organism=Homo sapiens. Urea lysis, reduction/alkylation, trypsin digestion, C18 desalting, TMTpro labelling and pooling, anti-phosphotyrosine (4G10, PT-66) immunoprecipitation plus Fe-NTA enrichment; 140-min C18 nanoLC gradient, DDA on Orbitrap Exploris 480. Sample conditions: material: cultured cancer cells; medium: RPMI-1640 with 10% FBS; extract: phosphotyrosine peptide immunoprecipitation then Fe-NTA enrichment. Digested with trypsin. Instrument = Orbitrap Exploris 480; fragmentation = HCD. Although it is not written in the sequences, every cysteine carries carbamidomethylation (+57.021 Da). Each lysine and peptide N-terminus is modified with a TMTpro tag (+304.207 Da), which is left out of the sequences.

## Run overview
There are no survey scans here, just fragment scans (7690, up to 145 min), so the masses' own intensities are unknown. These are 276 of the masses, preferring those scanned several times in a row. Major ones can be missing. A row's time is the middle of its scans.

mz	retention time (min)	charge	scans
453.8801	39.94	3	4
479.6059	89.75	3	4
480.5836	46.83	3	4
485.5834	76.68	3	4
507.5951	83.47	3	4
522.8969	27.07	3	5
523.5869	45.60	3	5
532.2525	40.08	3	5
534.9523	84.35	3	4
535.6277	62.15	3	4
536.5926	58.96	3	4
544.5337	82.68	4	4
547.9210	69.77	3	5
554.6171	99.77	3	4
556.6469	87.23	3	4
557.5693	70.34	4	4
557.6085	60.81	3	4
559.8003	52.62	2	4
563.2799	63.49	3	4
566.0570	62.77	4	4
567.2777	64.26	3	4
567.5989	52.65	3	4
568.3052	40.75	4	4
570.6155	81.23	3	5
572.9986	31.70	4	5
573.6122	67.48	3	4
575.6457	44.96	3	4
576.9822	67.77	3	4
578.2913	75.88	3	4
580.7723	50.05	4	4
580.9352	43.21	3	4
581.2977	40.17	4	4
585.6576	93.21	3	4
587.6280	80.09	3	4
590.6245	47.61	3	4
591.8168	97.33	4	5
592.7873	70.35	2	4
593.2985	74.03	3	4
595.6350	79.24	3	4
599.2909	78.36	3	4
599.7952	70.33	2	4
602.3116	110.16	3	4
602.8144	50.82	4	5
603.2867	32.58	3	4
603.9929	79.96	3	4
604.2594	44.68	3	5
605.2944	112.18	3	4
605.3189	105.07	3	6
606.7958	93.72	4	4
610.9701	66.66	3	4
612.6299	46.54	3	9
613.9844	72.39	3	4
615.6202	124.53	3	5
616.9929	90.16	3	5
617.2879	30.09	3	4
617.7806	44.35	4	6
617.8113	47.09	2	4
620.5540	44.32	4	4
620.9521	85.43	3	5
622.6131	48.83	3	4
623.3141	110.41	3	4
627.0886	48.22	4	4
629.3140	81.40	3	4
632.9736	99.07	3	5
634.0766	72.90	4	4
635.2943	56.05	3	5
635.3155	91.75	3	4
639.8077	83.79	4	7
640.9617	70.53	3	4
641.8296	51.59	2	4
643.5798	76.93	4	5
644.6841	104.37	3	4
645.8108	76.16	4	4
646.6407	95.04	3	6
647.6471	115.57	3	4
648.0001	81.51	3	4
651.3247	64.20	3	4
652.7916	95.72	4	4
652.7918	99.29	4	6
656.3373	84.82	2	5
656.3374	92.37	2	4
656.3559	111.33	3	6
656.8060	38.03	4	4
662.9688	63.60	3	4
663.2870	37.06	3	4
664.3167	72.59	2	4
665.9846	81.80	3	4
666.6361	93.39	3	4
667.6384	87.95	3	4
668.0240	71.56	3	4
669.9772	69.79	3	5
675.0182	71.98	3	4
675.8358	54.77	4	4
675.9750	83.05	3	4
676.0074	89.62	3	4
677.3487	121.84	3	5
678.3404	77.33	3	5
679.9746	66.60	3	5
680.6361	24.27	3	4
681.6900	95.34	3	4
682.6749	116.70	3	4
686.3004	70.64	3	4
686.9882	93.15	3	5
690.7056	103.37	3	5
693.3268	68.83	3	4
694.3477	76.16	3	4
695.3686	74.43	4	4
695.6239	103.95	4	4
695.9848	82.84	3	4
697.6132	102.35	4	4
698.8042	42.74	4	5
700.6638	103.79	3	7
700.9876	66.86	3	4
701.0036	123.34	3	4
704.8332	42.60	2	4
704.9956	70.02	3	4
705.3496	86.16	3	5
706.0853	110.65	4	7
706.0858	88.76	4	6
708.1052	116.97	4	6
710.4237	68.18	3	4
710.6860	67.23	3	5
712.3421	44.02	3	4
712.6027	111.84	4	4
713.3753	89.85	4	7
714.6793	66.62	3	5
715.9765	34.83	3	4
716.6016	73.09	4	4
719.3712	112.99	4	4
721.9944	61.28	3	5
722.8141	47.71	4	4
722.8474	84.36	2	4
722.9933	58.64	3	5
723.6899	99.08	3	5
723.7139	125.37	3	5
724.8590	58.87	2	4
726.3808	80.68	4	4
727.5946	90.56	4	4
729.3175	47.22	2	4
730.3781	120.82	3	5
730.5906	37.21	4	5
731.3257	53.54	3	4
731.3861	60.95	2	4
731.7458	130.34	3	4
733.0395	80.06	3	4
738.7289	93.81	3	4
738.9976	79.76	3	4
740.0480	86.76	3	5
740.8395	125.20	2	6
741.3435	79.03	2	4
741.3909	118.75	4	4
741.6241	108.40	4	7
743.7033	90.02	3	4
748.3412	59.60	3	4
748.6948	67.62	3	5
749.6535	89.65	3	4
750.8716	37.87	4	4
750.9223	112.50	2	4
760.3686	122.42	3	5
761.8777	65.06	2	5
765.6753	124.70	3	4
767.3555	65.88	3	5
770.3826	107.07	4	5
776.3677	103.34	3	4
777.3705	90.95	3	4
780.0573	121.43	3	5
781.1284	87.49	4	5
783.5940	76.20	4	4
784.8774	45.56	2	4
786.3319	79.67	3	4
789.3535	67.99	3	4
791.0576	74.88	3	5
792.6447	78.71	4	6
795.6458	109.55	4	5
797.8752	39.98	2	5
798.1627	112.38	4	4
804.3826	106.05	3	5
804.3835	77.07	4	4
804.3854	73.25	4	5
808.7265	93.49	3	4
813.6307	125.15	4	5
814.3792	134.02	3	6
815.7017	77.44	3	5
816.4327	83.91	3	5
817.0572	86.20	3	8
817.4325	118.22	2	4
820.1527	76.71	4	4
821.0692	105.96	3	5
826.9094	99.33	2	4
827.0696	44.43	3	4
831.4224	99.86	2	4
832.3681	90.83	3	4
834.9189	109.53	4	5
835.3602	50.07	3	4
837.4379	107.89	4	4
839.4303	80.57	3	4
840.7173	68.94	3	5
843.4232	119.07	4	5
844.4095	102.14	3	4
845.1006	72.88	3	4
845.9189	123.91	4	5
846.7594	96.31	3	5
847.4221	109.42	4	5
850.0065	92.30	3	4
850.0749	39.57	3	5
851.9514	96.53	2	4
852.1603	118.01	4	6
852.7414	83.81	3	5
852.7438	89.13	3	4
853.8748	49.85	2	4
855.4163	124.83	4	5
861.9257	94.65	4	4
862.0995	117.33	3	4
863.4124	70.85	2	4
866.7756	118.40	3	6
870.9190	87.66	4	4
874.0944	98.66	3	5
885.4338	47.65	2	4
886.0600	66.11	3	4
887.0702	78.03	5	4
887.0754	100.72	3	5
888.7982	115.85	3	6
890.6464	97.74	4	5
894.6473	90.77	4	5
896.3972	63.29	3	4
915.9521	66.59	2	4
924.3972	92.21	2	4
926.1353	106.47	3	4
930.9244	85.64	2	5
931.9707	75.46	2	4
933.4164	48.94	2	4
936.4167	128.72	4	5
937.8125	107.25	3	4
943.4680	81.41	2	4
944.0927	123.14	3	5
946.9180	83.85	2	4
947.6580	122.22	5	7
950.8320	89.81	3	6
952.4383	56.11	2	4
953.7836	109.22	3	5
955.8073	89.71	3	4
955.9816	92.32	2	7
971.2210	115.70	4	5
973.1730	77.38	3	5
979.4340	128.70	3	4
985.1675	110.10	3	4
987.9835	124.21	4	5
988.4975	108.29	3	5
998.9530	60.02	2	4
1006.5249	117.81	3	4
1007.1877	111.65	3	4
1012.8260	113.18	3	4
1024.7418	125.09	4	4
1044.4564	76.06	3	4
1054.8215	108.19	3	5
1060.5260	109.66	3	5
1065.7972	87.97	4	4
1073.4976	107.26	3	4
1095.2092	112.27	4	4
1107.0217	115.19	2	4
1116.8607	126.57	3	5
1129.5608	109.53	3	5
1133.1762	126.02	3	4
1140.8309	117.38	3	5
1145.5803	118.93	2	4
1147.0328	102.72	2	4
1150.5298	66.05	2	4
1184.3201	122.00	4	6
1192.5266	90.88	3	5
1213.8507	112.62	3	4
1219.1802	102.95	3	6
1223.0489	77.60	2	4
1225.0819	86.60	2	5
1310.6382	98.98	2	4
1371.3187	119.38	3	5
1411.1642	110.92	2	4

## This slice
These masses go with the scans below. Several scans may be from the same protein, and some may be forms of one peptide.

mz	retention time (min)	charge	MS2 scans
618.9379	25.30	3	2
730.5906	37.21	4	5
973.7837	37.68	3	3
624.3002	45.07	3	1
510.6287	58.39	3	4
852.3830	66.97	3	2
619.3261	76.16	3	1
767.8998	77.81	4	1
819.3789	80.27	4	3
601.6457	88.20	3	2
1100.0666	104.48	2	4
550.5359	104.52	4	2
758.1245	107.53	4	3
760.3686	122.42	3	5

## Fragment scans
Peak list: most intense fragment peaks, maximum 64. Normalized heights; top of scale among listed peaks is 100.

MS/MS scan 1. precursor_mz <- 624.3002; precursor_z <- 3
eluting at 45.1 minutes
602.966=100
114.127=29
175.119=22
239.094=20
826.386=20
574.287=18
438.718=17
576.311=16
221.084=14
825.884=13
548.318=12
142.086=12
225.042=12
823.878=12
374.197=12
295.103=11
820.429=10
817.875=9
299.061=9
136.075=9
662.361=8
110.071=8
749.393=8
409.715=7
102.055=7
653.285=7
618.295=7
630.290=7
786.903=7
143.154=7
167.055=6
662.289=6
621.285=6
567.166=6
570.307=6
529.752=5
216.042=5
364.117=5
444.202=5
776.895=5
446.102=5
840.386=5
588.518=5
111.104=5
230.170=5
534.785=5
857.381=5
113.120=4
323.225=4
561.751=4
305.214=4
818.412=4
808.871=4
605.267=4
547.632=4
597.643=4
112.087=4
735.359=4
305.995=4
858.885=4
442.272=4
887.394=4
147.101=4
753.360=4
Explained peaks: 175.119 is y1, 548.318 is y4, 662.361 is y5, 749.393 is y6, 820.429 is y7, 561.751 is b6++, 605.267 is b7++, 662.289 is b8++, 887.394 is b4-NH3, 444.202 is b4-NH3++, 653.285 is b8-H2O++, 602.966 is precursor-CH4SO+++, 618.295 is precursor-H2O+++, 102.055 is imm. E, 112.087 is imm. R-NH3, 136.075 is imm. Y, 216.042 is imm. Y(ph), 305.214 is cleaved tag
Putative peptide: ARY(+79.97)EM(+15.99)ASNPLYR (highly likely, 90%)
From: Integrin beta-5 (ITGB5, P18084)

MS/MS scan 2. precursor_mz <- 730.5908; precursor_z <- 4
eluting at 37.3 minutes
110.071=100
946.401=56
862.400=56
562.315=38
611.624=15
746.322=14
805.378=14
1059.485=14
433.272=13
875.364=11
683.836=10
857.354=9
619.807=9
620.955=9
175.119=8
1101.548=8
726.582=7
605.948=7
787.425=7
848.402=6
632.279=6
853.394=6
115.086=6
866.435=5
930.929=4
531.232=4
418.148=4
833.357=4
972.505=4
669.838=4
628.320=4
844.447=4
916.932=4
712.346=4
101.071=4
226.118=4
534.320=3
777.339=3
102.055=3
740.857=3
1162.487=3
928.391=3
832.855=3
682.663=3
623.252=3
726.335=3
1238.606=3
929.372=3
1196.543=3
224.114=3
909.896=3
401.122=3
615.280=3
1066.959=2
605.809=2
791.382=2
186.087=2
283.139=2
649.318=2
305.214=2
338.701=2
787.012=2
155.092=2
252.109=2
Explained peaks: 175.119 is y1, 418.148 is y2, 531.232 is y3, 632.279 is y4, 746.322 is y5, 875.364 is y6, 946.401 is y7, 1059.485 is y8, 1196.543 is y9, 777.339 is y13++, 909.896 is y15++, 1066.959 is y18++, 433.272 is b1, 562.315 is b2, 787.425 is b4, 844.447 is b5, 972.505 is b6, 1101.548 is b7, 1238.606 is b8, 619.807 is b8++, 683.836 is b9++, 712.346 is b10++, 740.857 is b11++, 805.378 is b12++, 862.400 is b13++, 930.929 is b14++, 620.955 is b14+++, 401.122 is y2-NH3, 857.354 is y6-H2O, 928.391 is y7-H2O, 929.372 is y7-NH3, 832.855 is y14-NH3++, 853.394 is b13-H2O++, 534.320 is a2, 726.335 is precursor-NH3++++, 186.087 is int. QG, 224.114 is int. NH-CO, 226.118 is int. PQ, 252.109 is int. NH, 283.139 is int. PQG, 101.071 is imm. Q, 102.055 is imm. E, 110.071 is imm. H, 305.214 is cleaved tag, 726.582 is precursor-NH3++++ isotope, 833.357 is y14-NH3++ isotope
Putative peptide: QEPQGQEHQGGENHLAENTLY(+79.97)R (almost certain, 99%)
From: Angiomotin-like protein 2 (AMOTL2, Q9Y2J4)

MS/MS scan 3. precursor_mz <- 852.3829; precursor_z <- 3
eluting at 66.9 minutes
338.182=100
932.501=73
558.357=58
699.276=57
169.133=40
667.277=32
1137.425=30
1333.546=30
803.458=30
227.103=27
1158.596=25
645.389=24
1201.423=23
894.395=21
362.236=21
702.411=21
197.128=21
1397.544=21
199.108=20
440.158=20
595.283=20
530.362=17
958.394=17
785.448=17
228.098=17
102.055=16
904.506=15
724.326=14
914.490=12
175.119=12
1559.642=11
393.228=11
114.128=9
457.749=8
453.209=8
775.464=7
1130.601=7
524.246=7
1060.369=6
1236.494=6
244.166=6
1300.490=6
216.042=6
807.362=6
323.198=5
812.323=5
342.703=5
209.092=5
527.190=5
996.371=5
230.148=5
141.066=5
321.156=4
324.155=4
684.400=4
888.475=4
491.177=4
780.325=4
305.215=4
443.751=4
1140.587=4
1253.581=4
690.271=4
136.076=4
Explained peaks: 175.119 is y1, 338.182 is y2, 453.209 is y3, 524.246 is y4, 595.283 is y5, 724.326 is y6, 958.394 is y8, 1201.423 is y9, 1300.490 is y10, 1397.544 is y11, 699.276 is y11++, 812.323 is y13++, 362.236 is b1, 558.357 is b3, 645.389 is b4, 702.411 is b5, 803.458 is b6, 932.501 is b7, 1158.596 is b9, 321.156 is y2-NH3, 807.362 is y7-CH4SO, 894.395 is y8-CH4SO, 1137.425 is y9-CH4SO, 1236.494 is y10-CH4SO, 1333.546 is y11-CH4SO, 667.277 is y11-CH4SO++, 690.271 is y11-H2O++, 1559.642 is y13-CH4SO, 780.325 is y13-CH4SO++, 684.400 is b5-H2O, 785.448 is b6-H2O, 914.490 is b7-H2O, 1140.587 is b9-H2O, 530.362 is a3, 775.464 is a6, 904.506 is a7, 1130.601 is a9, 169.133 is int. PV-CO, 197.128 is int. PV, 199.108 is int. EP-CO, 209.092 is int. EP-H2O, 227.103 is int. EP, 324.155 is int. PEP, 440.158 is int. PVY(+79.97), 527.190 is int. PVY(+79.97)S, 102.055 is imm. E, 136.076 is imm. Y, 216.042 is imm. Y(ph), 305.215 is cleaved tag
Putative peptide: GPVSGTEPEPVY(+79.97)SM(+15.99)EAADYR (almost certain, 99%)
From: Src substrate cortactin (CTTN, Q14247)

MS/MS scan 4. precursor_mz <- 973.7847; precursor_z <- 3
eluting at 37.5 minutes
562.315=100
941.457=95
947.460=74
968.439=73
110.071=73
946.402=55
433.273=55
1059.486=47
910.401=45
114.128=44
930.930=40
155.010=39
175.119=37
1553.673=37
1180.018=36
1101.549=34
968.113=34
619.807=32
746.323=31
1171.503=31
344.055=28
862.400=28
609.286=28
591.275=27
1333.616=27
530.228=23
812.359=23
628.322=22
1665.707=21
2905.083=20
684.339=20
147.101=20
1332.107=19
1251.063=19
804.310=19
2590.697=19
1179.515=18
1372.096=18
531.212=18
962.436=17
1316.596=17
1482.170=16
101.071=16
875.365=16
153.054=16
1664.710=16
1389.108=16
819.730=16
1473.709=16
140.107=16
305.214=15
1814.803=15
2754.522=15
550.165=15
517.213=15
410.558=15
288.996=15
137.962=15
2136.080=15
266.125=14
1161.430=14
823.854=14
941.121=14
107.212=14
The same neutral mass as scan 2, in a different charge state and at about the same time. Recurring here: scan 2's b8++, b13++, b14++, y1, y5, y6, y7 and y8.
Explained peaks: 175.119 is y1, 746.323 is y5, 875.365 is y6, 946.402 is y7, 1059.486 is y8, 1553.673 is y13, 1179.515 is y20++, 433.273 is b1, 562.315 is b2, 1101.549 is b7, 619.807 is b8++, 862.400 is b13++, 930.930 is b14++, 1664.710 is y14-NH3, 941.121 is precursor-H3PO4+++, 968.113 is precursor-NH3+++, 101.071 is imm. Q, 110.071 is imm. H, 305.214 is cleaved tag, 968.439 is precursor-NH3+++ isotope, 1180.018 is y20++ isotope, 1665.707 is y14-NH3 isotope
Putative peptide: QEPQGQEHQGGENHLAENTLY(+79.97)R (almost certain, 99%)
From: Angiomotin-like protein 2 (AMOTL2, Q9Y2J4)

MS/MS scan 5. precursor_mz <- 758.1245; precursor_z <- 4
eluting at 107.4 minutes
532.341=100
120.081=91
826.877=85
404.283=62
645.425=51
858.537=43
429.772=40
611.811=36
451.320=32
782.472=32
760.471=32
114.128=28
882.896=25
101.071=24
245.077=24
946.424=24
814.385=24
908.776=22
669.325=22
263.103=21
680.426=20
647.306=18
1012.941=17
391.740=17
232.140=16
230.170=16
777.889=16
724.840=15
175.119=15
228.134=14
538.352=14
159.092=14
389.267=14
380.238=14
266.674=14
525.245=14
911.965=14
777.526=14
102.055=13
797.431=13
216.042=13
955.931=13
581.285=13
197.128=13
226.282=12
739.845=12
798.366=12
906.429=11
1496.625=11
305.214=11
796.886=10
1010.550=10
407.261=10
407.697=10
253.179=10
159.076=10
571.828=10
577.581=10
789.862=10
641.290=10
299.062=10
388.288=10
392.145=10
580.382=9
Explained peaks: 175.119 is y1, 232.140 is y2, 777.526 is y4, 389.267 is y4++, 611.811 is y7++, 669.325 is y8++, 798.366 is y10++, 826.877 is y11++, 1012.941 is y14++, 404.283 is b1, 532.341 is b2, 645.425 is b3, 858.537 is b5, 724.840 is y9-H2O++, 946.424 is y13-H2O++, 228.134 is int. LN, 245.077 is int. DE, 263.103 is int. FD, 392.145 is int. FDE, 101.071 is imm. Q, 102.055 is imm. E, 120.081 is imm. F, 216.042 is imm. Y(ph), 305.214 is cleaved tag
Putative peptide: VQLNVFDEQGEEDSY(+79.97)DLKGR (almost certain, 98%)
From: Protein diaphanous homolog 1 (DIAPH1, O60610)

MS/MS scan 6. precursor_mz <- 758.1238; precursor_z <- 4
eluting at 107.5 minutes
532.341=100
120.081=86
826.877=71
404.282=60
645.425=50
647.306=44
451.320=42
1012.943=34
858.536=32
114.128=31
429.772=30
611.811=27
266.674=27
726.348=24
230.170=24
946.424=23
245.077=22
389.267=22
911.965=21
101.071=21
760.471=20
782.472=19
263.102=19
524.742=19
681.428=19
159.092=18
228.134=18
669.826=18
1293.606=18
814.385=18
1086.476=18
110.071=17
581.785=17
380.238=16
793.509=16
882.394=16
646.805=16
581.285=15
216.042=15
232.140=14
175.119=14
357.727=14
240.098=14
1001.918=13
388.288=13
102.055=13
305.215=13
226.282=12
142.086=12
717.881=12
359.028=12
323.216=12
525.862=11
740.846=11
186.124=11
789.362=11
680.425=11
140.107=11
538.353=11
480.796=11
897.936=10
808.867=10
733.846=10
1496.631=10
Same precursor as scan 5 and at about the same time. The peaks in common include scan 5's b3, b5, y1, y2, y4++, y7++, y11++ and y14++.
Explained peaks: 175.119 is y1, 232.140 is y2, 389.267 is y4++, 611.811 is y7++, 733.846 is y9++, 826.877 is y11++, 1012.943 is y14++, 1086.476 is y15++, 404.282 is b1, 532.341 is b2, 645.425 is b3, 858.536 is b5, 789.362 is y10-H2O++, 882.394 is y12-NH3++, 946.424 is y13-H2O++, 228.134 is int. LN, 245.077 is int. DE, 263.102 is int. FD, 101.071 is imm. Q, 102.055 is imm. E, 120.081 is imm. F, 216.042 is imm. Y(ph), 305.215 is cleaved tag
Putative peptide: VQLNVFDEQGEEDSY(+79.97)DLKGR (almost certain, 99%)
From: Protein diaphanous homolog 1 (DIAPH1, O60610)

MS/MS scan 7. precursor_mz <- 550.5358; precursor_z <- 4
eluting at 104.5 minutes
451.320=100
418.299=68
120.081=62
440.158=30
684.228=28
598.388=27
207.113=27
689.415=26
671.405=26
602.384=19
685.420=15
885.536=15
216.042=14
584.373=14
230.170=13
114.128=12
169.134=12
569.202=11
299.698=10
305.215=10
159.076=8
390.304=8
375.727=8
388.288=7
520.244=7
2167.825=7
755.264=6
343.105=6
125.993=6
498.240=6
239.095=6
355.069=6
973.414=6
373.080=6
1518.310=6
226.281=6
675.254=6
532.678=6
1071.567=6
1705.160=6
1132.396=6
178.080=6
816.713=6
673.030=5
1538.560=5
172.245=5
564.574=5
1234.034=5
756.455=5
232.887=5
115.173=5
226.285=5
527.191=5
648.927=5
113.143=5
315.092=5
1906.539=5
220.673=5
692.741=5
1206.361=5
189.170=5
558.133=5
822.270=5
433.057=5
Explained peaks: 451.320 is y1, 598.388 is y2, 299.698 is y2++, 685.420 is y3, 756.455 is y4, 1071.567 is y7, 418.299 is b1, 602.384 is b3, 689.415 is b4, 885.536 is b6, 584.373 is b3-H2O, 671.405 is b4-H2O, 390.304 is a1, 159.076 is int. AS, 343.105 is int. VY(+79.97), 355.069 is int. Y(+79.97)E-H2O, 373.080 is int. Y(+79.97)E, 440.158 is int. PVY(+79.97), 527.191 is int. SPVY(+79.97), 569.202 is int. PVY(+79.97)E, 684.228 is int. PVY(+79.97)ED, 755.264 is int. PVY(+79.97)EDA, 120.081 is imm. F, 216.042 is imm. Y(ph), 305.215 is cleaved tag
Putative peptide: LPSSPVY(+79.97)EDAASFK (almost certain, 99%)
From: Src substrate cortactin (CTTN, Q14247)

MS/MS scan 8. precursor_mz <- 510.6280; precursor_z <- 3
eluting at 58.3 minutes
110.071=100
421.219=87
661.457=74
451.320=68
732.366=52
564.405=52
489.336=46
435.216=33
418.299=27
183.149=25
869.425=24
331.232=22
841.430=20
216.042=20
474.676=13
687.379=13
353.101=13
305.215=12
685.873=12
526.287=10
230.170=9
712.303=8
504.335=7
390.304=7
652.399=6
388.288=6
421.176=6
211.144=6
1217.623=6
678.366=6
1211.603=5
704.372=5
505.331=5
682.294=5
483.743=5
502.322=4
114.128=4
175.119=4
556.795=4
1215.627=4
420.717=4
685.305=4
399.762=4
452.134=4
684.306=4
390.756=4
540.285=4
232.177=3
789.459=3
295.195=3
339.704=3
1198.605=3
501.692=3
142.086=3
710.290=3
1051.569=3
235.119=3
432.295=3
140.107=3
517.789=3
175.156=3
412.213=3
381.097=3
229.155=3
Explained peaks: 451.320 is y1, 564.405 is y2, 661.457 is y3, 331.232 is y3++, 399.762 is y4++, 556.795 is y6++, 418.299 is b1, 489.336 is b2, 732.366 is b3, 869.425 is b4, 435.216 is b4++, 483.743 is b5++, 540.285 is b6++, 390.304 is a1, 704.372 is a3, 841.430 is a4, 183.149 is int. PL-CO, 211.144 is int. PL, 235.119 is int. HP, 353.101 is int. Y(+79.97)H-CO, 381.097 is int. Y(+79.97)H, 452.134 is int. AY(+79.97)H, 110.071 is imm. H, 216.042 is imm. Y(ph), 305.215 is cleaved tag
Putative peptide: LAY(+79.97)HPLK (almost certain, 99%)
From: Protein Niban 2 (NIBAN2, Q96TA1)

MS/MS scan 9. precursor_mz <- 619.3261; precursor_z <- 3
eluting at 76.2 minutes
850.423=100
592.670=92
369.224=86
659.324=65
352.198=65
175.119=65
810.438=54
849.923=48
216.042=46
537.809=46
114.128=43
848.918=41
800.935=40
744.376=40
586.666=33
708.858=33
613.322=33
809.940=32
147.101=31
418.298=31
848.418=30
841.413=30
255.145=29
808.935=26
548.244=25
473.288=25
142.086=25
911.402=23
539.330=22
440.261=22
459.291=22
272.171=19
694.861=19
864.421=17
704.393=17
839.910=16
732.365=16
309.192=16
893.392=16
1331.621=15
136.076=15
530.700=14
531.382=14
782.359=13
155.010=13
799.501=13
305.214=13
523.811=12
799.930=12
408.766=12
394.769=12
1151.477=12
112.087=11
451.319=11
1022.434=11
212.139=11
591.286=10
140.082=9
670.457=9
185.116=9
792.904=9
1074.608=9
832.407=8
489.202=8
Explained peaks: 175.119 is y1, 272.171 is y2, 369.224 is y3, 185.116 is y3++, 440.261 is y4, 539.330 is y5, 782.359 is y6, 911.402 is y7, 418.298 is b1, 531.382 is b2, 408.766 is b4++, 473.288 is b5++, 1074.608 is b6, 537.809 is b6++, 659.324 is b7++, 708.858 is b8++, 744.376 is b9++, 792.904 is b10++, 255.145 is y2-NH3, 352.198 is y3-NH3, 893.392 is y7-H2O, 1022.434 is y8-H2O, 1151.477 is y9-H2O, 670.457 is b3-NH3, 799.501 is b4-NH3, 586.666 is precursor-H3PO4+++, 613.322 is precursor-H2O+++, 112.087 is imm. R-NH3, 136.076 is imm. Y, 216.042 is imm. Y(ph), 305.214 is cleaved tag
Putative peptide: LLREEEY(+79.97)VAPPR (almost certain, 99%)
From: E3 ubiquitin ligase TRAF3IP2 (TRAF3IP2, O43734)

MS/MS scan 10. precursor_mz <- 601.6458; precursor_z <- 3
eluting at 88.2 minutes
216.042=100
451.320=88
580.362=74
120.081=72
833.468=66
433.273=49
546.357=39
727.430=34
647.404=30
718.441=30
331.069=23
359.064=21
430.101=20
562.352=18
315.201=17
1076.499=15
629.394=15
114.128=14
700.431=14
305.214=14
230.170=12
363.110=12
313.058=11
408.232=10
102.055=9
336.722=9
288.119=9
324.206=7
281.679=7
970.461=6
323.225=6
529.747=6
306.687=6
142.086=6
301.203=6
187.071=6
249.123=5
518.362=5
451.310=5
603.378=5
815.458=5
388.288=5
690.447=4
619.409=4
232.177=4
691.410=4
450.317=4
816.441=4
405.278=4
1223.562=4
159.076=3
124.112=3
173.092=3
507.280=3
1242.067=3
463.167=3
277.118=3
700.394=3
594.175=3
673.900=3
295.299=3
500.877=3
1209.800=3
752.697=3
Explained peaks: 451.320 is y1, 580.362 is y2, 727.430 is y3, 970.461 is y4, 433.273 is b1, 546.357 is b2, 647.404 is b3, 718.441 is b4, 833.468 is b5, 1076.499 is b6, 1223.562 is b7, 562.352 is y2-H2O, 281.679 is y2-H2O++, 629.394 is b3-H2O, 700.431 is b4-H2O, 815.458 is b5-H2O, 816.441 is b5-NH3, 405.278 is a1, 518.362 is a2, 619.409 is a3, 690.447 is a4, 159.076 is int. AD-CO, 173.092 is int. TA, 187.071 is int. AD, 249.123 is int. FE-CO, 277.118 is int. FE, 288.119 is int. TAD, 331.069 is int. DY(+79.97)-CO, 359.064 is int. DY(+79.97), 430.101 is int. ADY(+79.97), 102.055 is imm. E, 120.081 is imm. F, 216.042 is imm. Y(ph), 305.214 is cleaved tag
Putative peptide: QLTADY(+79.97)FEK (almost certain, 99%)
From: AP-4 complex subunit beta-1 (AP4B1, Q9Y6B7)

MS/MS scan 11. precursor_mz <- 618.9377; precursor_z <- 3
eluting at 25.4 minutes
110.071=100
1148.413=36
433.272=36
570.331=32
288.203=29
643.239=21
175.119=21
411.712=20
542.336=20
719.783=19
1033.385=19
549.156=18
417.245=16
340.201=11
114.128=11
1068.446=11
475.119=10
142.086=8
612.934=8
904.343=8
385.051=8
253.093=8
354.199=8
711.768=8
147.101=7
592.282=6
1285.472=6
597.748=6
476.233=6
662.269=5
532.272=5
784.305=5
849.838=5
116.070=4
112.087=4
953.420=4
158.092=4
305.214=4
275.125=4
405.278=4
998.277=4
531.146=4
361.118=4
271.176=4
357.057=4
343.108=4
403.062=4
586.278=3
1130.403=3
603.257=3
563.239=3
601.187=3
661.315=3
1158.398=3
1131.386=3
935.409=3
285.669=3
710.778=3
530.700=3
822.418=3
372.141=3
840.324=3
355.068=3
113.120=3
Explained peaks: 175.119 is y1, 288.203 is y2, 417.245 is y3, 532.272 is y4, 661.315 is y5, 904.343 is y6, 1033.385 is y7, 1148.413 is y8, 1285.472 is y9, 643.239 is y9++, 711.768 is y10++, 433.272 is b1, 570.331 is b2, 285.669 is b2++, 354.199 is b3++, 822.418 is b4, 411.712 is b4++, 476.233 is b5++, 597.748 is b6++, 662.269 is b7++, 719.783 is b8++, 784.305 is b9++, 158.092 is y1-NH3, 271.176 is y2-NH3, 1130.403 is y8-H2O, 1131.386 is y8-NH3, 710.778 is b8-H2O++, 405.278 is a1, 542.336 is a2, 586.278 is precursor-H3PO4+++, 612.934 is precursor-H2O+++, 253.093 is int. HD, 275.125 is int. HH, 110.071 is imm. H, 112.087 is imm. R-NH3, 305.214 is cleaved tag
Putative peptide: QHHDEY(+79.97)EDEIR (almost certain, 99%)
From: Carboxypeptidase D (CPD, O75976)

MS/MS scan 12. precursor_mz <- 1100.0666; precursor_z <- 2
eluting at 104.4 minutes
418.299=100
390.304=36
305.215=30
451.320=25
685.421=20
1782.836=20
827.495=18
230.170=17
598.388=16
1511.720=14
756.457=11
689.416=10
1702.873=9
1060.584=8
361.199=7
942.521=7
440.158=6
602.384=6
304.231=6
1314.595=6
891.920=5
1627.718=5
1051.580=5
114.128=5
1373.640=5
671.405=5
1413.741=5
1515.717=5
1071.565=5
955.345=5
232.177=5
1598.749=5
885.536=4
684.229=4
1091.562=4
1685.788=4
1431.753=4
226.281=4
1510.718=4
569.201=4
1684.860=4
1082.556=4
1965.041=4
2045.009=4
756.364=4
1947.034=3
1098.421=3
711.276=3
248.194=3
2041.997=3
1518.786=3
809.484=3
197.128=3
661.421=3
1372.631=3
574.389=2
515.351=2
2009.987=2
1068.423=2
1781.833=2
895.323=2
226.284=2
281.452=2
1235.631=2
The same neutral mass as scan 7, in a different charge state and at about the same time. Recurring here: that scan's b3, b4, b6, y1, y2, y3, y4 and y7.
Explained peaks: 451.320 is y1, 598.388 is y2, 685.421 is y3, 756.457 is y4, 827.495 is y5, 942.521 is y6, 1071.565 is y7, 1314.595 is y8, 1510.718 is y10, 1781.833 is y13, 418.299 is b1, 515.351 is b2, 602.384 is b3, 689.416 is b4, 885.536 is b6, 1372.631 is b9, 809.484 is y5-H2O, 671.405 is b4-H2O, 390.304 is a1, 574.389 is a3, 661.421 is a4, 1091.562 is precursor-NH3++, 197.128 is int. PV, 440.158 is int. PVY(+79.97), 569.201 is int. PVY(+79.97)E, 684.229 is int. PVY(+79.97)ED, 711.276 is int. PSSPVY(+79.97), 305.215 is cleaved tag
Putative peptide: LPSSPVY(+79.97)EDAASFK (almost certain, 99%)
From: Src substrate cortactin (CTTN, Q14247)

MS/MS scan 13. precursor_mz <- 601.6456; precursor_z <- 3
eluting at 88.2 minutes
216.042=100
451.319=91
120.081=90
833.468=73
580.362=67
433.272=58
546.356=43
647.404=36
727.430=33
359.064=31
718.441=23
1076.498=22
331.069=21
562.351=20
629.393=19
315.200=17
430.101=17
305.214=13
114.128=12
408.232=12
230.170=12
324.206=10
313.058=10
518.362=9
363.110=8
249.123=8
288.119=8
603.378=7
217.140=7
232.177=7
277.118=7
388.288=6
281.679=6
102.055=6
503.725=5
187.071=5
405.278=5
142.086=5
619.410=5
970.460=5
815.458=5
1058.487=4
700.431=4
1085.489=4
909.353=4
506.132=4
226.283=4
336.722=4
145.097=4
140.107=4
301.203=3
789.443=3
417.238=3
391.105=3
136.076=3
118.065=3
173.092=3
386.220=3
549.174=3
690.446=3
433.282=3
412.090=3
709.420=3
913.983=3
Same precursor as scan 10 and at about the same time. Recurring here: scan 10's b3, b4, b5, b6, y1, y2, y3 and y4.
Explained peaks: 451.319 is y1, 580.362 is y2, 727.430 is y3, 970.460 is y4, 1085.489 is y5, 433.272 is b1, 546.356 is b2, 647.404 is b3, 718.441 is b4, 833.468 is b5, 1076.498 is b6, 562.351 is y2-H2O, 281.679 is y2-H2O++, 709.420 is y3-H2O, 629.393 is b3-H2O, 700.431 is b4-H2O, 815.458 is b5-H2O, 1058.487 is b6-H2O, 405.278 is a1, 518.362 is a2, 619.410 is a3, 690.446 is a4, 145.097 is int. TA-CO, 173.092 is int. TA, 187.071 is int. AD, 249.123 is int. FE-CO, 277.118 is int. FE, 288.119 is int. TAD, 331.069 is int. DY(+79.97)-CO, 359.064 is int. DY(+79.97), 363.110 is int. Y(+79.97)F-CO, 391.105 is int. Y(+79.97)F, 430.101 is int. ADY(+79.97), 506.132 is int. DY(+79.97)F, 102.055 is imm. E, 120.081 is imm. F, 136.076 is imm. Y, 216.042 is imm. Y(ph), 305.214 is cleaved tag
Putative peptide: QLTADY(+79.97)FEK (almost certain, 99%)
From: AP-4 complex subunit beta-1 (AP4B1, Q9Y6B7)

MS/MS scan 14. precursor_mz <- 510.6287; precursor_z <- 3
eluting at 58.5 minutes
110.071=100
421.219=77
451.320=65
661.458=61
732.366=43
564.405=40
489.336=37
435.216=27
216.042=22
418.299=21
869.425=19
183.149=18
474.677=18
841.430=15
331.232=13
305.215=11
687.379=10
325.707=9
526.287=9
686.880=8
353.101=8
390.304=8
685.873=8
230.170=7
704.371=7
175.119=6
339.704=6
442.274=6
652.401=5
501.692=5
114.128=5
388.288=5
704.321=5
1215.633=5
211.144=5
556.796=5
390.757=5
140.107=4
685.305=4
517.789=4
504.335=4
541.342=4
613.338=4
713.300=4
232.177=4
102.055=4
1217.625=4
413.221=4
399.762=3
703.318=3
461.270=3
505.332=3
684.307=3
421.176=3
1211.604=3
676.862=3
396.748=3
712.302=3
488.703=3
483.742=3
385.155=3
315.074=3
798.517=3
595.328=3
The same precursor as scan 8 and at about the same time. The peaks in common include scan 8's b4++, b5++, y1, y2, y3, y3++, y4++ and y6++.
Explained peaks: 451.320 is y1, 564.405 is y2, 661.458 is y3, 331.232 is y3++, 798.517 is y4, 399.762 is y4++, 556.796 is y6++, 418.299 is b1, 489.336 is b2, 732.366 is b3, 869.425 is b4, 435.216 is b4++, 483.742 is b5++, 390.304 is a1, 704.371 is a3, 841.430 is a4, 183.149 is int. PL-CO, 211.144 is int. PL, 315.074 is int. AY(+79.97), 110.071 is imm. H, 216.042 is imm. Y(ph), 305.215 is cleaved tag
Putative peptide: LAY(+79.97)HPLK (almost certain, 99%)
From: Protein Niban 2 (NIBAN2, Q96TA1)

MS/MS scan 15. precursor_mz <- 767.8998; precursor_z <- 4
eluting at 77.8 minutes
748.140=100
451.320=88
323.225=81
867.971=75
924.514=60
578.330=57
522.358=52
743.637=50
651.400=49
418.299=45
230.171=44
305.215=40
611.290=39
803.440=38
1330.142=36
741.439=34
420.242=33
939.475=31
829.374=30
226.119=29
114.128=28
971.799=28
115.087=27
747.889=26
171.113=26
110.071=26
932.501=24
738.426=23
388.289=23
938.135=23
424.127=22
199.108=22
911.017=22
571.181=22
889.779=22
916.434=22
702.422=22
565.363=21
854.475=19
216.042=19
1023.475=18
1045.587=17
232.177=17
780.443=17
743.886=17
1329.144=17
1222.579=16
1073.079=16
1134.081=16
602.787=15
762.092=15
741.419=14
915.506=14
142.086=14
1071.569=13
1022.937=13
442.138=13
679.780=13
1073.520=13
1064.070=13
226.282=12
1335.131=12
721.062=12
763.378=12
Explained peaks: 451.320 is y1, 522.358 is y2, 651.400 is y3, 780.443 is y4, 1023.475 is y5, 611.290 is y7++, 418.299 is b1, 578.330 is b2, 803.440 is b4, 867.971 is b10++, 924.514 is b11++, 915.506 is b11-H2O++, 424.127 is int. PTY(+79.97)-H2O, 442.138 is int. PTY(+79.97), 571.181 is int. PTY(+79.97)E, 932.501 is int. PSKGEE, 216.042 is imm. Y(ph), 305.215 is cleaved tag
Putative peptide: LCPQPSKGEELPTY(+79.97)EEAK (almost certain, 99%)
From: Angiomotin-like protein 2 (AMOTL2, Q9Y2J4)

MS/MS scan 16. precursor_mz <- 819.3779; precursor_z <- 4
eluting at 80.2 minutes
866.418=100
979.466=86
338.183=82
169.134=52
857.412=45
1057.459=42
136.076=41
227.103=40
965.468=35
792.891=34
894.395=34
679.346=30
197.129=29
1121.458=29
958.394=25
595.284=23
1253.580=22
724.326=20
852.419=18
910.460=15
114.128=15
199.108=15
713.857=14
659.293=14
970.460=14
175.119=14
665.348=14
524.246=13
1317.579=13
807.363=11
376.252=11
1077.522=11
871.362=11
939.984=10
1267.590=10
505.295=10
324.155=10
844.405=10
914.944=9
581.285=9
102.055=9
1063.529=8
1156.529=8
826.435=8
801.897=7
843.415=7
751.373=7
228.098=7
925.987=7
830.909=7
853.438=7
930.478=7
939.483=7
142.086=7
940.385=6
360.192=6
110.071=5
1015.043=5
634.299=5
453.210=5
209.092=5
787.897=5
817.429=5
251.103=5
Relative to scan 3, this peptide measures about 719.36 Da heavier. Recurring here: scan 3's y1, y2, y3, y4, y5, y6 and y8.
Explained peaks: 175.119 is y1, 338.183 is y2, 453.210 is y3, 524.246 is y4, 595.284 is y5, 724.326 is y6, 871.362 is y7, 958.394 is y8, 1121.458 is y9, 1317.579 is y11, 659.293 is y11++, 376.252 is b1, 505.295 is b2, 581.285 is b7++, 679.346 is b9++, 751.373 is b11++, 801.897 is b12++, 866.418 is b13++, 914.944 is b14++, 979.466 is b15++, 1077.522 is b17++, 807.363 is y7-CH4SO, 894.395 is y8-CH4SO, 940.385 is y8-H2O, 1057.459 is y9-CH4SO, 1156.529 is y10-CH4SO, 1253.580 is y11-CH4SO, 713.857 is b10-H2O++, 792.891 is b12-H2O++, 857.412 is b13-H2O++, 970.460 is b15-H2O++, 169.134 is int. PV-CO, 197.129 is int. PV, 199.108 is int. EP-CO, 209.092 is int. EP-H2O, 227.103 is int. EP, 251.103 is int. YS, 324.155 is int. PEP, 360.192 is int. PVY, 102.055 is imm. E, 136.076 is imm. Y
Putative peptide: AELSY(+79.97)RGPVSGTEPEPVYSM(+15.99)EAADYR (almost certain, 98%)
From: Src substrate cortactin (CTTN, Q14247)

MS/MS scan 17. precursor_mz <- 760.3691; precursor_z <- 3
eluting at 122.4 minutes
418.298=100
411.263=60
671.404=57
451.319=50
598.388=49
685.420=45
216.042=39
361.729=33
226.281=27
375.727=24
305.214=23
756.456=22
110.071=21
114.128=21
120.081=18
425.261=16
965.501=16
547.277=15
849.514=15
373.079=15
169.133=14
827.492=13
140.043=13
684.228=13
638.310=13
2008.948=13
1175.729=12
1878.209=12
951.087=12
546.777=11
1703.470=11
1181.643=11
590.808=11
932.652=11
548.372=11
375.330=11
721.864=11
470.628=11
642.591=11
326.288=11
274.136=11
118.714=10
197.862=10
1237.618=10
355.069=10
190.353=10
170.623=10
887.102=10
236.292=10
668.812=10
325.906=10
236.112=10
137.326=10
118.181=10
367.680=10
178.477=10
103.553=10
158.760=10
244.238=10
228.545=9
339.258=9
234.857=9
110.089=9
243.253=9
Relative to scan 12, the neutral mass is about 79.97 Da heavier. Shared peaks include that scan's b1, y1, y2, y3, y4 and y5. Moved by the same mass: scan 12's b6 to 965.501.
Explained peaks: 451.319 is y1, 598.388 is y2, 685.420 is y3, 756.456 is y4, 827.492 is y5, 418.298 is b1, 965.501 is b6, 671.404 is b4-H3PO4, 684.228 is int. PVY(+79.97)ED, 120.081 is imm. F, 216.042 is imm. Y(ph), 305.214 is cleaved tag
Putative peptide: LPSS(+79.97)PVY(+79.97)EDAASFK (highly likely, 85%) or LPS(+79.97)SPVY(+79.97)EDAASFK (less likely, 15%)
The peaks do not settle the modification site.
From: Src substrate cortactin (CTTN, Q14247)

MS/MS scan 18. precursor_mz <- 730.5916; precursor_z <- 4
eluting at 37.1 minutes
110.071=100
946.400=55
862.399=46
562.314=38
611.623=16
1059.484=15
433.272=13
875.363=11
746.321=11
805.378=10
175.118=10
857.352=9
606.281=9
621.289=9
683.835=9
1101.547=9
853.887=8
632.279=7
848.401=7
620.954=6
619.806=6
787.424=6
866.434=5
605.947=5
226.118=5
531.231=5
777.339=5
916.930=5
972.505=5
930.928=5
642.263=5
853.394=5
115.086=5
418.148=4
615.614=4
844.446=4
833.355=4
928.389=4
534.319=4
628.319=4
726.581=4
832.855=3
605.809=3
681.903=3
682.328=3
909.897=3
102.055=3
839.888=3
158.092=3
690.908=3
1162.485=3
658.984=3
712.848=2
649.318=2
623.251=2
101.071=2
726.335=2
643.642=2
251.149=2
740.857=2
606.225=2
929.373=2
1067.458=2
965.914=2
The same precursor as scan 2 and at about the same time. Recurring here: scan 2's y3, y4, y5, y6, y7, y8, y13++ and y15++.
Explained peaks: 175.118 is y1, 418.148 is y2, 531.231 is y3, 632.279 is y4, 746.321 is y5, 875.363 is y6, 946.400 is y7, 1059.484 is y8, 777.339 is y13++, 909.897 is y15++, 433.272 is b1, 562.314 is b2, 787.424 is b4, 844.446 is b5, 972.505 is b6, 1101.547 is b7, 619.806 is b8++, 683.835 is b9++, 740.857 is b11++, 805.378 is b12++, 862.399 is b13++, 930.928 is b14++, 620.954 is b14+++, 682.328 is b16+++, 158.092 is y1-NH3, 857.352 is y6-H2O, 928.389 is y7-H2O, 929.373 is y7-NH3, 832.855 is y14-NH3++, 965.914 is y16-NH3++, 853.394 is b13-H2O++, 853.887 is b13-NH3++, 534.319 is a2, 726.335 is precursor-NH3++++, 226.118 is int. PQ, 251.149 is int. HL, 101.071 is imm. Q, 102.055 is imm. E, 110.071 is imm. H, 621.289 is b14+++ isotope, 726.581 is precursor-NH3++++ isotope, 833.355 is y14-NH3++ isotope
Putative peptide: QEPQGQEHQGGENHLAENTLY(+79.97)R (almost certain, 99%)
From: Angiomotin-like protein 2 (AMOTL2, Q9Y2J4)

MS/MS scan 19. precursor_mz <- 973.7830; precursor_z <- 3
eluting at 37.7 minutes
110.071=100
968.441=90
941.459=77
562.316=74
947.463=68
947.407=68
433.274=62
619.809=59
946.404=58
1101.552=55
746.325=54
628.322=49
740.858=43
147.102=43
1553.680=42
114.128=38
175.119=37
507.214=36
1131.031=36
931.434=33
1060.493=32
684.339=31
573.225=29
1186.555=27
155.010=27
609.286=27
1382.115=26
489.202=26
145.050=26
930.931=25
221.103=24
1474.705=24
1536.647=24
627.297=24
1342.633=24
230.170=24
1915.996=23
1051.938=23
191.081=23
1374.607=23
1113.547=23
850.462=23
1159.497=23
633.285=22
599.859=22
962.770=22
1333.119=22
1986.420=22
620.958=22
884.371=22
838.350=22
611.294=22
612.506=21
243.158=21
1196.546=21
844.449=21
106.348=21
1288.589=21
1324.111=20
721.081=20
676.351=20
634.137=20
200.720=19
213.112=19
The same precursor as scan 4 and at about the same time. Shared peaks include scan 4's b2, b7, b8++, b14++, y1, y5, y7 and y13.
Explained peaks: 175.119 is y1, 746.325 is y5, 946.404 is y7, 1196.546 is y9, 1553.680 is y13, 433.274 is b1, 562.316 is b2, 844.449 is b5, 1101.552 is b7, 619.809 is b8++, 740.858 is b11++, 930.931 is b14++, 1536.647 is y13-NH3, 611.294 is b8-NH3++, 1186.555 is b19-NH3++, 110.071 is imm. H, 931.434 is b14++ isotope, 947.407 is y7 isotope
Putative peptide: QEPQGQEHQGGENHLAENTLY(+79.97)R (almost certain, 99%)
From: Angiomotin-like protein 2 (AMOTL2, Q9Y2J4)

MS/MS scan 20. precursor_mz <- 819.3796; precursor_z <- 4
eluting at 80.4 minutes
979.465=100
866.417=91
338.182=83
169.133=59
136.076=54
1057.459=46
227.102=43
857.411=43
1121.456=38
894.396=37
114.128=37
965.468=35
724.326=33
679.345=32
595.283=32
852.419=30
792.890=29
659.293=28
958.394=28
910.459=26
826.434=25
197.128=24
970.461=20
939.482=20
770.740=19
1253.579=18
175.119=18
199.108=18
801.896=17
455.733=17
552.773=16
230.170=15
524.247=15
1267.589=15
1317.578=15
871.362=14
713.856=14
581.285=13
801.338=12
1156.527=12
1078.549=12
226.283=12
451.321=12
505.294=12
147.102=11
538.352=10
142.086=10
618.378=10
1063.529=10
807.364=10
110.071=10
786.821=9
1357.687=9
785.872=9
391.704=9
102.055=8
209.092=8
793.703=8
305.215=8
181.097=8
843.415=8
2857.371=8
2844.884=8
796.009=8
Same precursor as scan 16 and at about the same time. The peaks in common include that scan's y4, y5, y6, y7, y8, y9, y11 and y11++.
Explained peaks: 175.119 is y1, 338.182 is y2, 524.247 is y4, 595.283 is y5, 724.326 is y6, 871.362 is y7, 958.394 is y8, 1121.456 is y9, 1317.578 is y11, 659.293 is y11++, 505.294 is b2, 618.378 is b3, 552.773 is b6++, 581.285 is b7++, 1357.687 is b9, 679.345 is b9++, 801.896 is b12++, 866.417 is b13++, 979.465 is b15++, 807.364 is y7-CH4SO, 894.396 is y8-CH4SO, 1057.459 is y9-CH4SO, 1156.527 is y10-CH4SO, 1253.579 is y11-CH4SO, 713.856 is b10-H2O++, 792.890 is b12-H2O++, 857.411 is b13-H2O++, 970.461 is b15-H2O++, 1267.589 is b20-NH3++, 169.133 is int. PV-CO, 197.128 is int. PV, 199.108 is int. EP-CO, 209.092 is int. EP-H2O, 227.102 is int. EP, 102.055 is imm. E, 136.076 is imm. Y, 305.215 is cleaved tag
Putative peptide: AELSY(+79.97)RGPVSGTEPEPVYSM(+15.99)EAADYR (almost certain, 99%)
From: Src substrate cortactin (CTTN, Q14247)

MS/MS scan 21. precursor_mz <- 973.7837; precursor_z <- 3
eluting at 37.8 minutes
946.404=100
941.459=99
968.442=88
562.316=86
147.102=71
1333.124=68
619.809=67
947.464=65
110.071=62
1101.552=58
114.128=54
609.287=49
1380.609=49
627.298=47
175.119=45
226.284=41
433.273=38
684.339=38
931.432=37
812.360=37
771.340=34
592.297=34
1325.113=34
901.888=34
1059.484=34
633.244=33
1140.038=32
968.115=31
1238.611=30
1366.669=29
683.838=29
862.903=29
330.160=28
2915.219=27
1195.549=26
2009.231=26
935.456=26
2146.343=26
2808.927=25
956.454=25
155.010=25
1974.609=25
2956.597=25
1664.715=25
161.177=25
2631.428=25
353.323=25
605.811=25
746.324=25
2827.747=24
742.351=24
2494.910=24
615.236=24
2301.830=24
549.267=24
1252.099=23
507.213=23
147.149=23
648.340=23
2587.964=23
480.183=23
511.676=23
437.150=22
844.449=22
The same precursor as scan 19 and at about the same time. Recurring here: that scan's b1, b2, b5, b7, b8++, y1, y5 and y7.
Explained peaks: 175.119 is y1, 746.324 is y5, 946.404 is y7, 1059.484 is y8, 433.273 is b1, 562.316 is b2, 844.449 is b5, 1101.552 is b7, 1238.611 is b8, 619.809 is b8++, 1366.669 is b9, 683.838 is b9++, 1664.715 is y14-NH3, 968.115 is precursor-NH3+++, 110.071 is imm. H, 684.339 is b9++ isotope, 968.442 is precursor-NH3+++ isotope
Putative peptide: QEPQGQEHQGGENHLAENTLY(+79.97)R (highly likely, 90%)
From: Angiomotin-like protein 2 (AMOTL2, Q9Y2J4)

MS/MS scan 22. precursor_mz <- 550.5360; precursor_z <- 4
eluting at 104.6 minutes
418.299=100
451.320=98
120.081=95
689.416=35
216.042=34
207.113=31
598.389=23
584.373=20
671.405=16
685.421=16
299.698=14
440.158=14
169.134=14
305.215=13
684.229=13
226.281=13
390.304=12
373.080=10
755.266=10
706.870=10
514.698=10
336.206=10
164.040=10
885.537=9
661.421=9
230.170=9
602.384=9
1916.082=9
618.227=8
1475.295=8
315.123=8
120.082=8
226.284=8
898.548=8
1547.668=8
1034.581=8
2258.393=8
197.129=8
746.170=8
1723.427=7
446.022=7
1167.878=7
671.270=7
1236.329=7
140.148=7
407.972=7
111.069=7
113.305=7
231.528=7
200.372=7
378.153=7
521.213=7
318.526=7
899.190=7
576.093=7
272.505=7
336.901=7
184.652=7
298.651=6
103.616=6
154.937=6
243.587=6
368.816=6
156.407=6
The same precursor as scan 7 and at about the same time. The peaks in common include scan 7's b1, b3, b4, b6, y1, y2, y2++ and y3.
Explained peaks: 451.320 is y1, 598.389 is y2, 299.698 is y2++, 685.421 is y3, 418.299 is b1, 602.384 is b3, 689.416 is b4, 885.537 is b6, 584.373 is b3-H2O, 671.405 is b4-H2O, 390.304 is a1, 661.421 is a4, 169.134 is int. PV-CO, 197.129 is int. PV, 373.080 is int. Y(+79.97)E, 440.158 is int. PVY(+79.97), 684.229 is int. PVY(+79.97)ED, 755.266 is int. PVY(+79.97)EDA, 120.081 is imm. F, 216.042 is imm. Y(ph), 305.215 is cleaved tag
Putative peptide: LPSSPVY(+79.97)EDAASFK (almost certain, 98%)
From: Src substrate cortactin (CTTN, Q14247)

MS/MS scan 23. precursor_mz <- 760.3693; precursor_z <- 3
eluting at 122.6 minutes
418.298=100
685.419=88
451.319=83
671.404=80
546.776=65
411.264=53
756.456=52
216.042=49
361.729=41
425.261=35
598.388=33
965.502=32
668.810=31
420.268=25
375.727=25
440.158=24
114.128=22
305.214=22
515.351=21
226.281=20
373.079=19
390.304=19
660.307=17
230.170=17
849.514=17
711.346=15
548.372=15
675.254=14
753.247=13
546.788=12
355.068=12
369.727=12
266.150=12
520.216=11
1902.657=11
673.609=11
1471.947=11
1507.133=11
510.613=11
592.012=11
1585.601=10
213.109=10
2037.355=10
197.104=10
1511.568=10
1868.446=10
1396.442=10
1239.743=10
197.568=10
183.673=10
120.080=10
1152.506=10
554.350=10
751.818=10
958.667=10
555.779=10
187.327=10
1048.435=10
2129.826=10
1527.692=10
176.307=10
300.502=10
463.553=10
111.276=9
The same precursor as scan 17 and at about the same time. The peaks in common include that scan's b1, b6, y1, y2, y3 and y4.
Explained peaks: 451.319 is y1, 598.388 is y2, 685.419 is y3, 756.456 is y4, 418.298 is b1, 515.351 is b2, 965.502 is b6, 369.727 is y4-H2O++, 671.404 is b4-H3PO4, 390.304 is a1, 440.158 is int. PVY(+79.97), 120.080 is imm. F, 216.042 is imm. Y(ph), 305.214 is cleaved tag
Putative peptide: LPSS(+79.97)PVY(+79.97)EDAASFK (highly likely, 85%) or LPS(+79.97)SPVY(+79.97)EDAASFK (less likely, 15%)
The peaks do not settle the modification site.
From: Src substrate cortactin (CTTN, Q14247)

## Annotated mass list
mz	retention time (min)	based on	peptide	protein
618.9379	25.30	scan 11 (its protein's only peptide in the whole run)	QHHDEY(+79.97)EDEIR	CPD (rests on one peptide)
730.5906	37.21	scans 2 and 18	QEPQGQEHQGGENHLAENTLY(+79.97)R	AMOTL2
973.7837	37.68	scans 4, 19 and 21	QEPQGQEHQGGENHLAENTLY(+79.97)R	AMOTL2
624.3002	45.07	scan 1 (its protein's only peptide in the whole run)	ARY(+79.97)EM(+15.99)ASNPLYR	ITGB5 (rests on one peptide)
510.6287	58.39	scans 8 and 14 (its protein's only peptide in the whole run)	LAY(+79.97)HPLK	NIBAN2 (rests on one peptide)
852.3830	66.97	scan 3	GPVSGTEPEPVY(+79.97)SM(+15.99)EAADYR	CTTN
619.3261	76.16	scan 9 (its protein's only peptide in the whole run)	LLREEEY(+79.97)VAPPR	TRAF3IP2 (rests on one peptide)
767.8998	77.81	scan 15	LCPQPSKGEELPTY(+79.97)EEAK	AMOTL2
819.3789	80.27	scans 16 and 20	AELSY(+79.97)RGPVSGTEPEPVYSM(+15.99)EAADYR	CTTN
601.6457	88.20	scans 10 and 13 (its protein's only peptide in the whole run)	QLTADY(+79.97)FEK	AP4B1 (rests on one peptide)
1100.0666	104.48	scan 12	LPSSPVY(+79.97)EDAASFK	CTTN
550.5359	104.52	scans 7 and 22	LPSSPVY(+79.97)EDAASFK	CTTN
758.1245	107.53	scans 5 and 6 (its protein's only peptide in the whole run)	VQLNVFDEQGEEDSY(+79.97)DLKGR	DIAPH1 (rests on one peptide)
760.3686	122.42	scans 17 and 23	LPSS(+79.97)PVY(+79.97)EDAASFK (site uncertain)	CTTN

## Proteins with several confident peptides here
- Scans 2, 4, 15, 18, 19 and 21: 2 peptides of Angiomotin-like protein 2 (AMOTL2, Q9Y2J4). These scans cover residues 72-111 of its 779 residues.
- Scans 3, 7, 12, 16, 17, 20, 22 and 23: 3 peptides of Src substrate cortactin (CTTN, Q14247). These scans cover residues 415-454 of its 550 residues.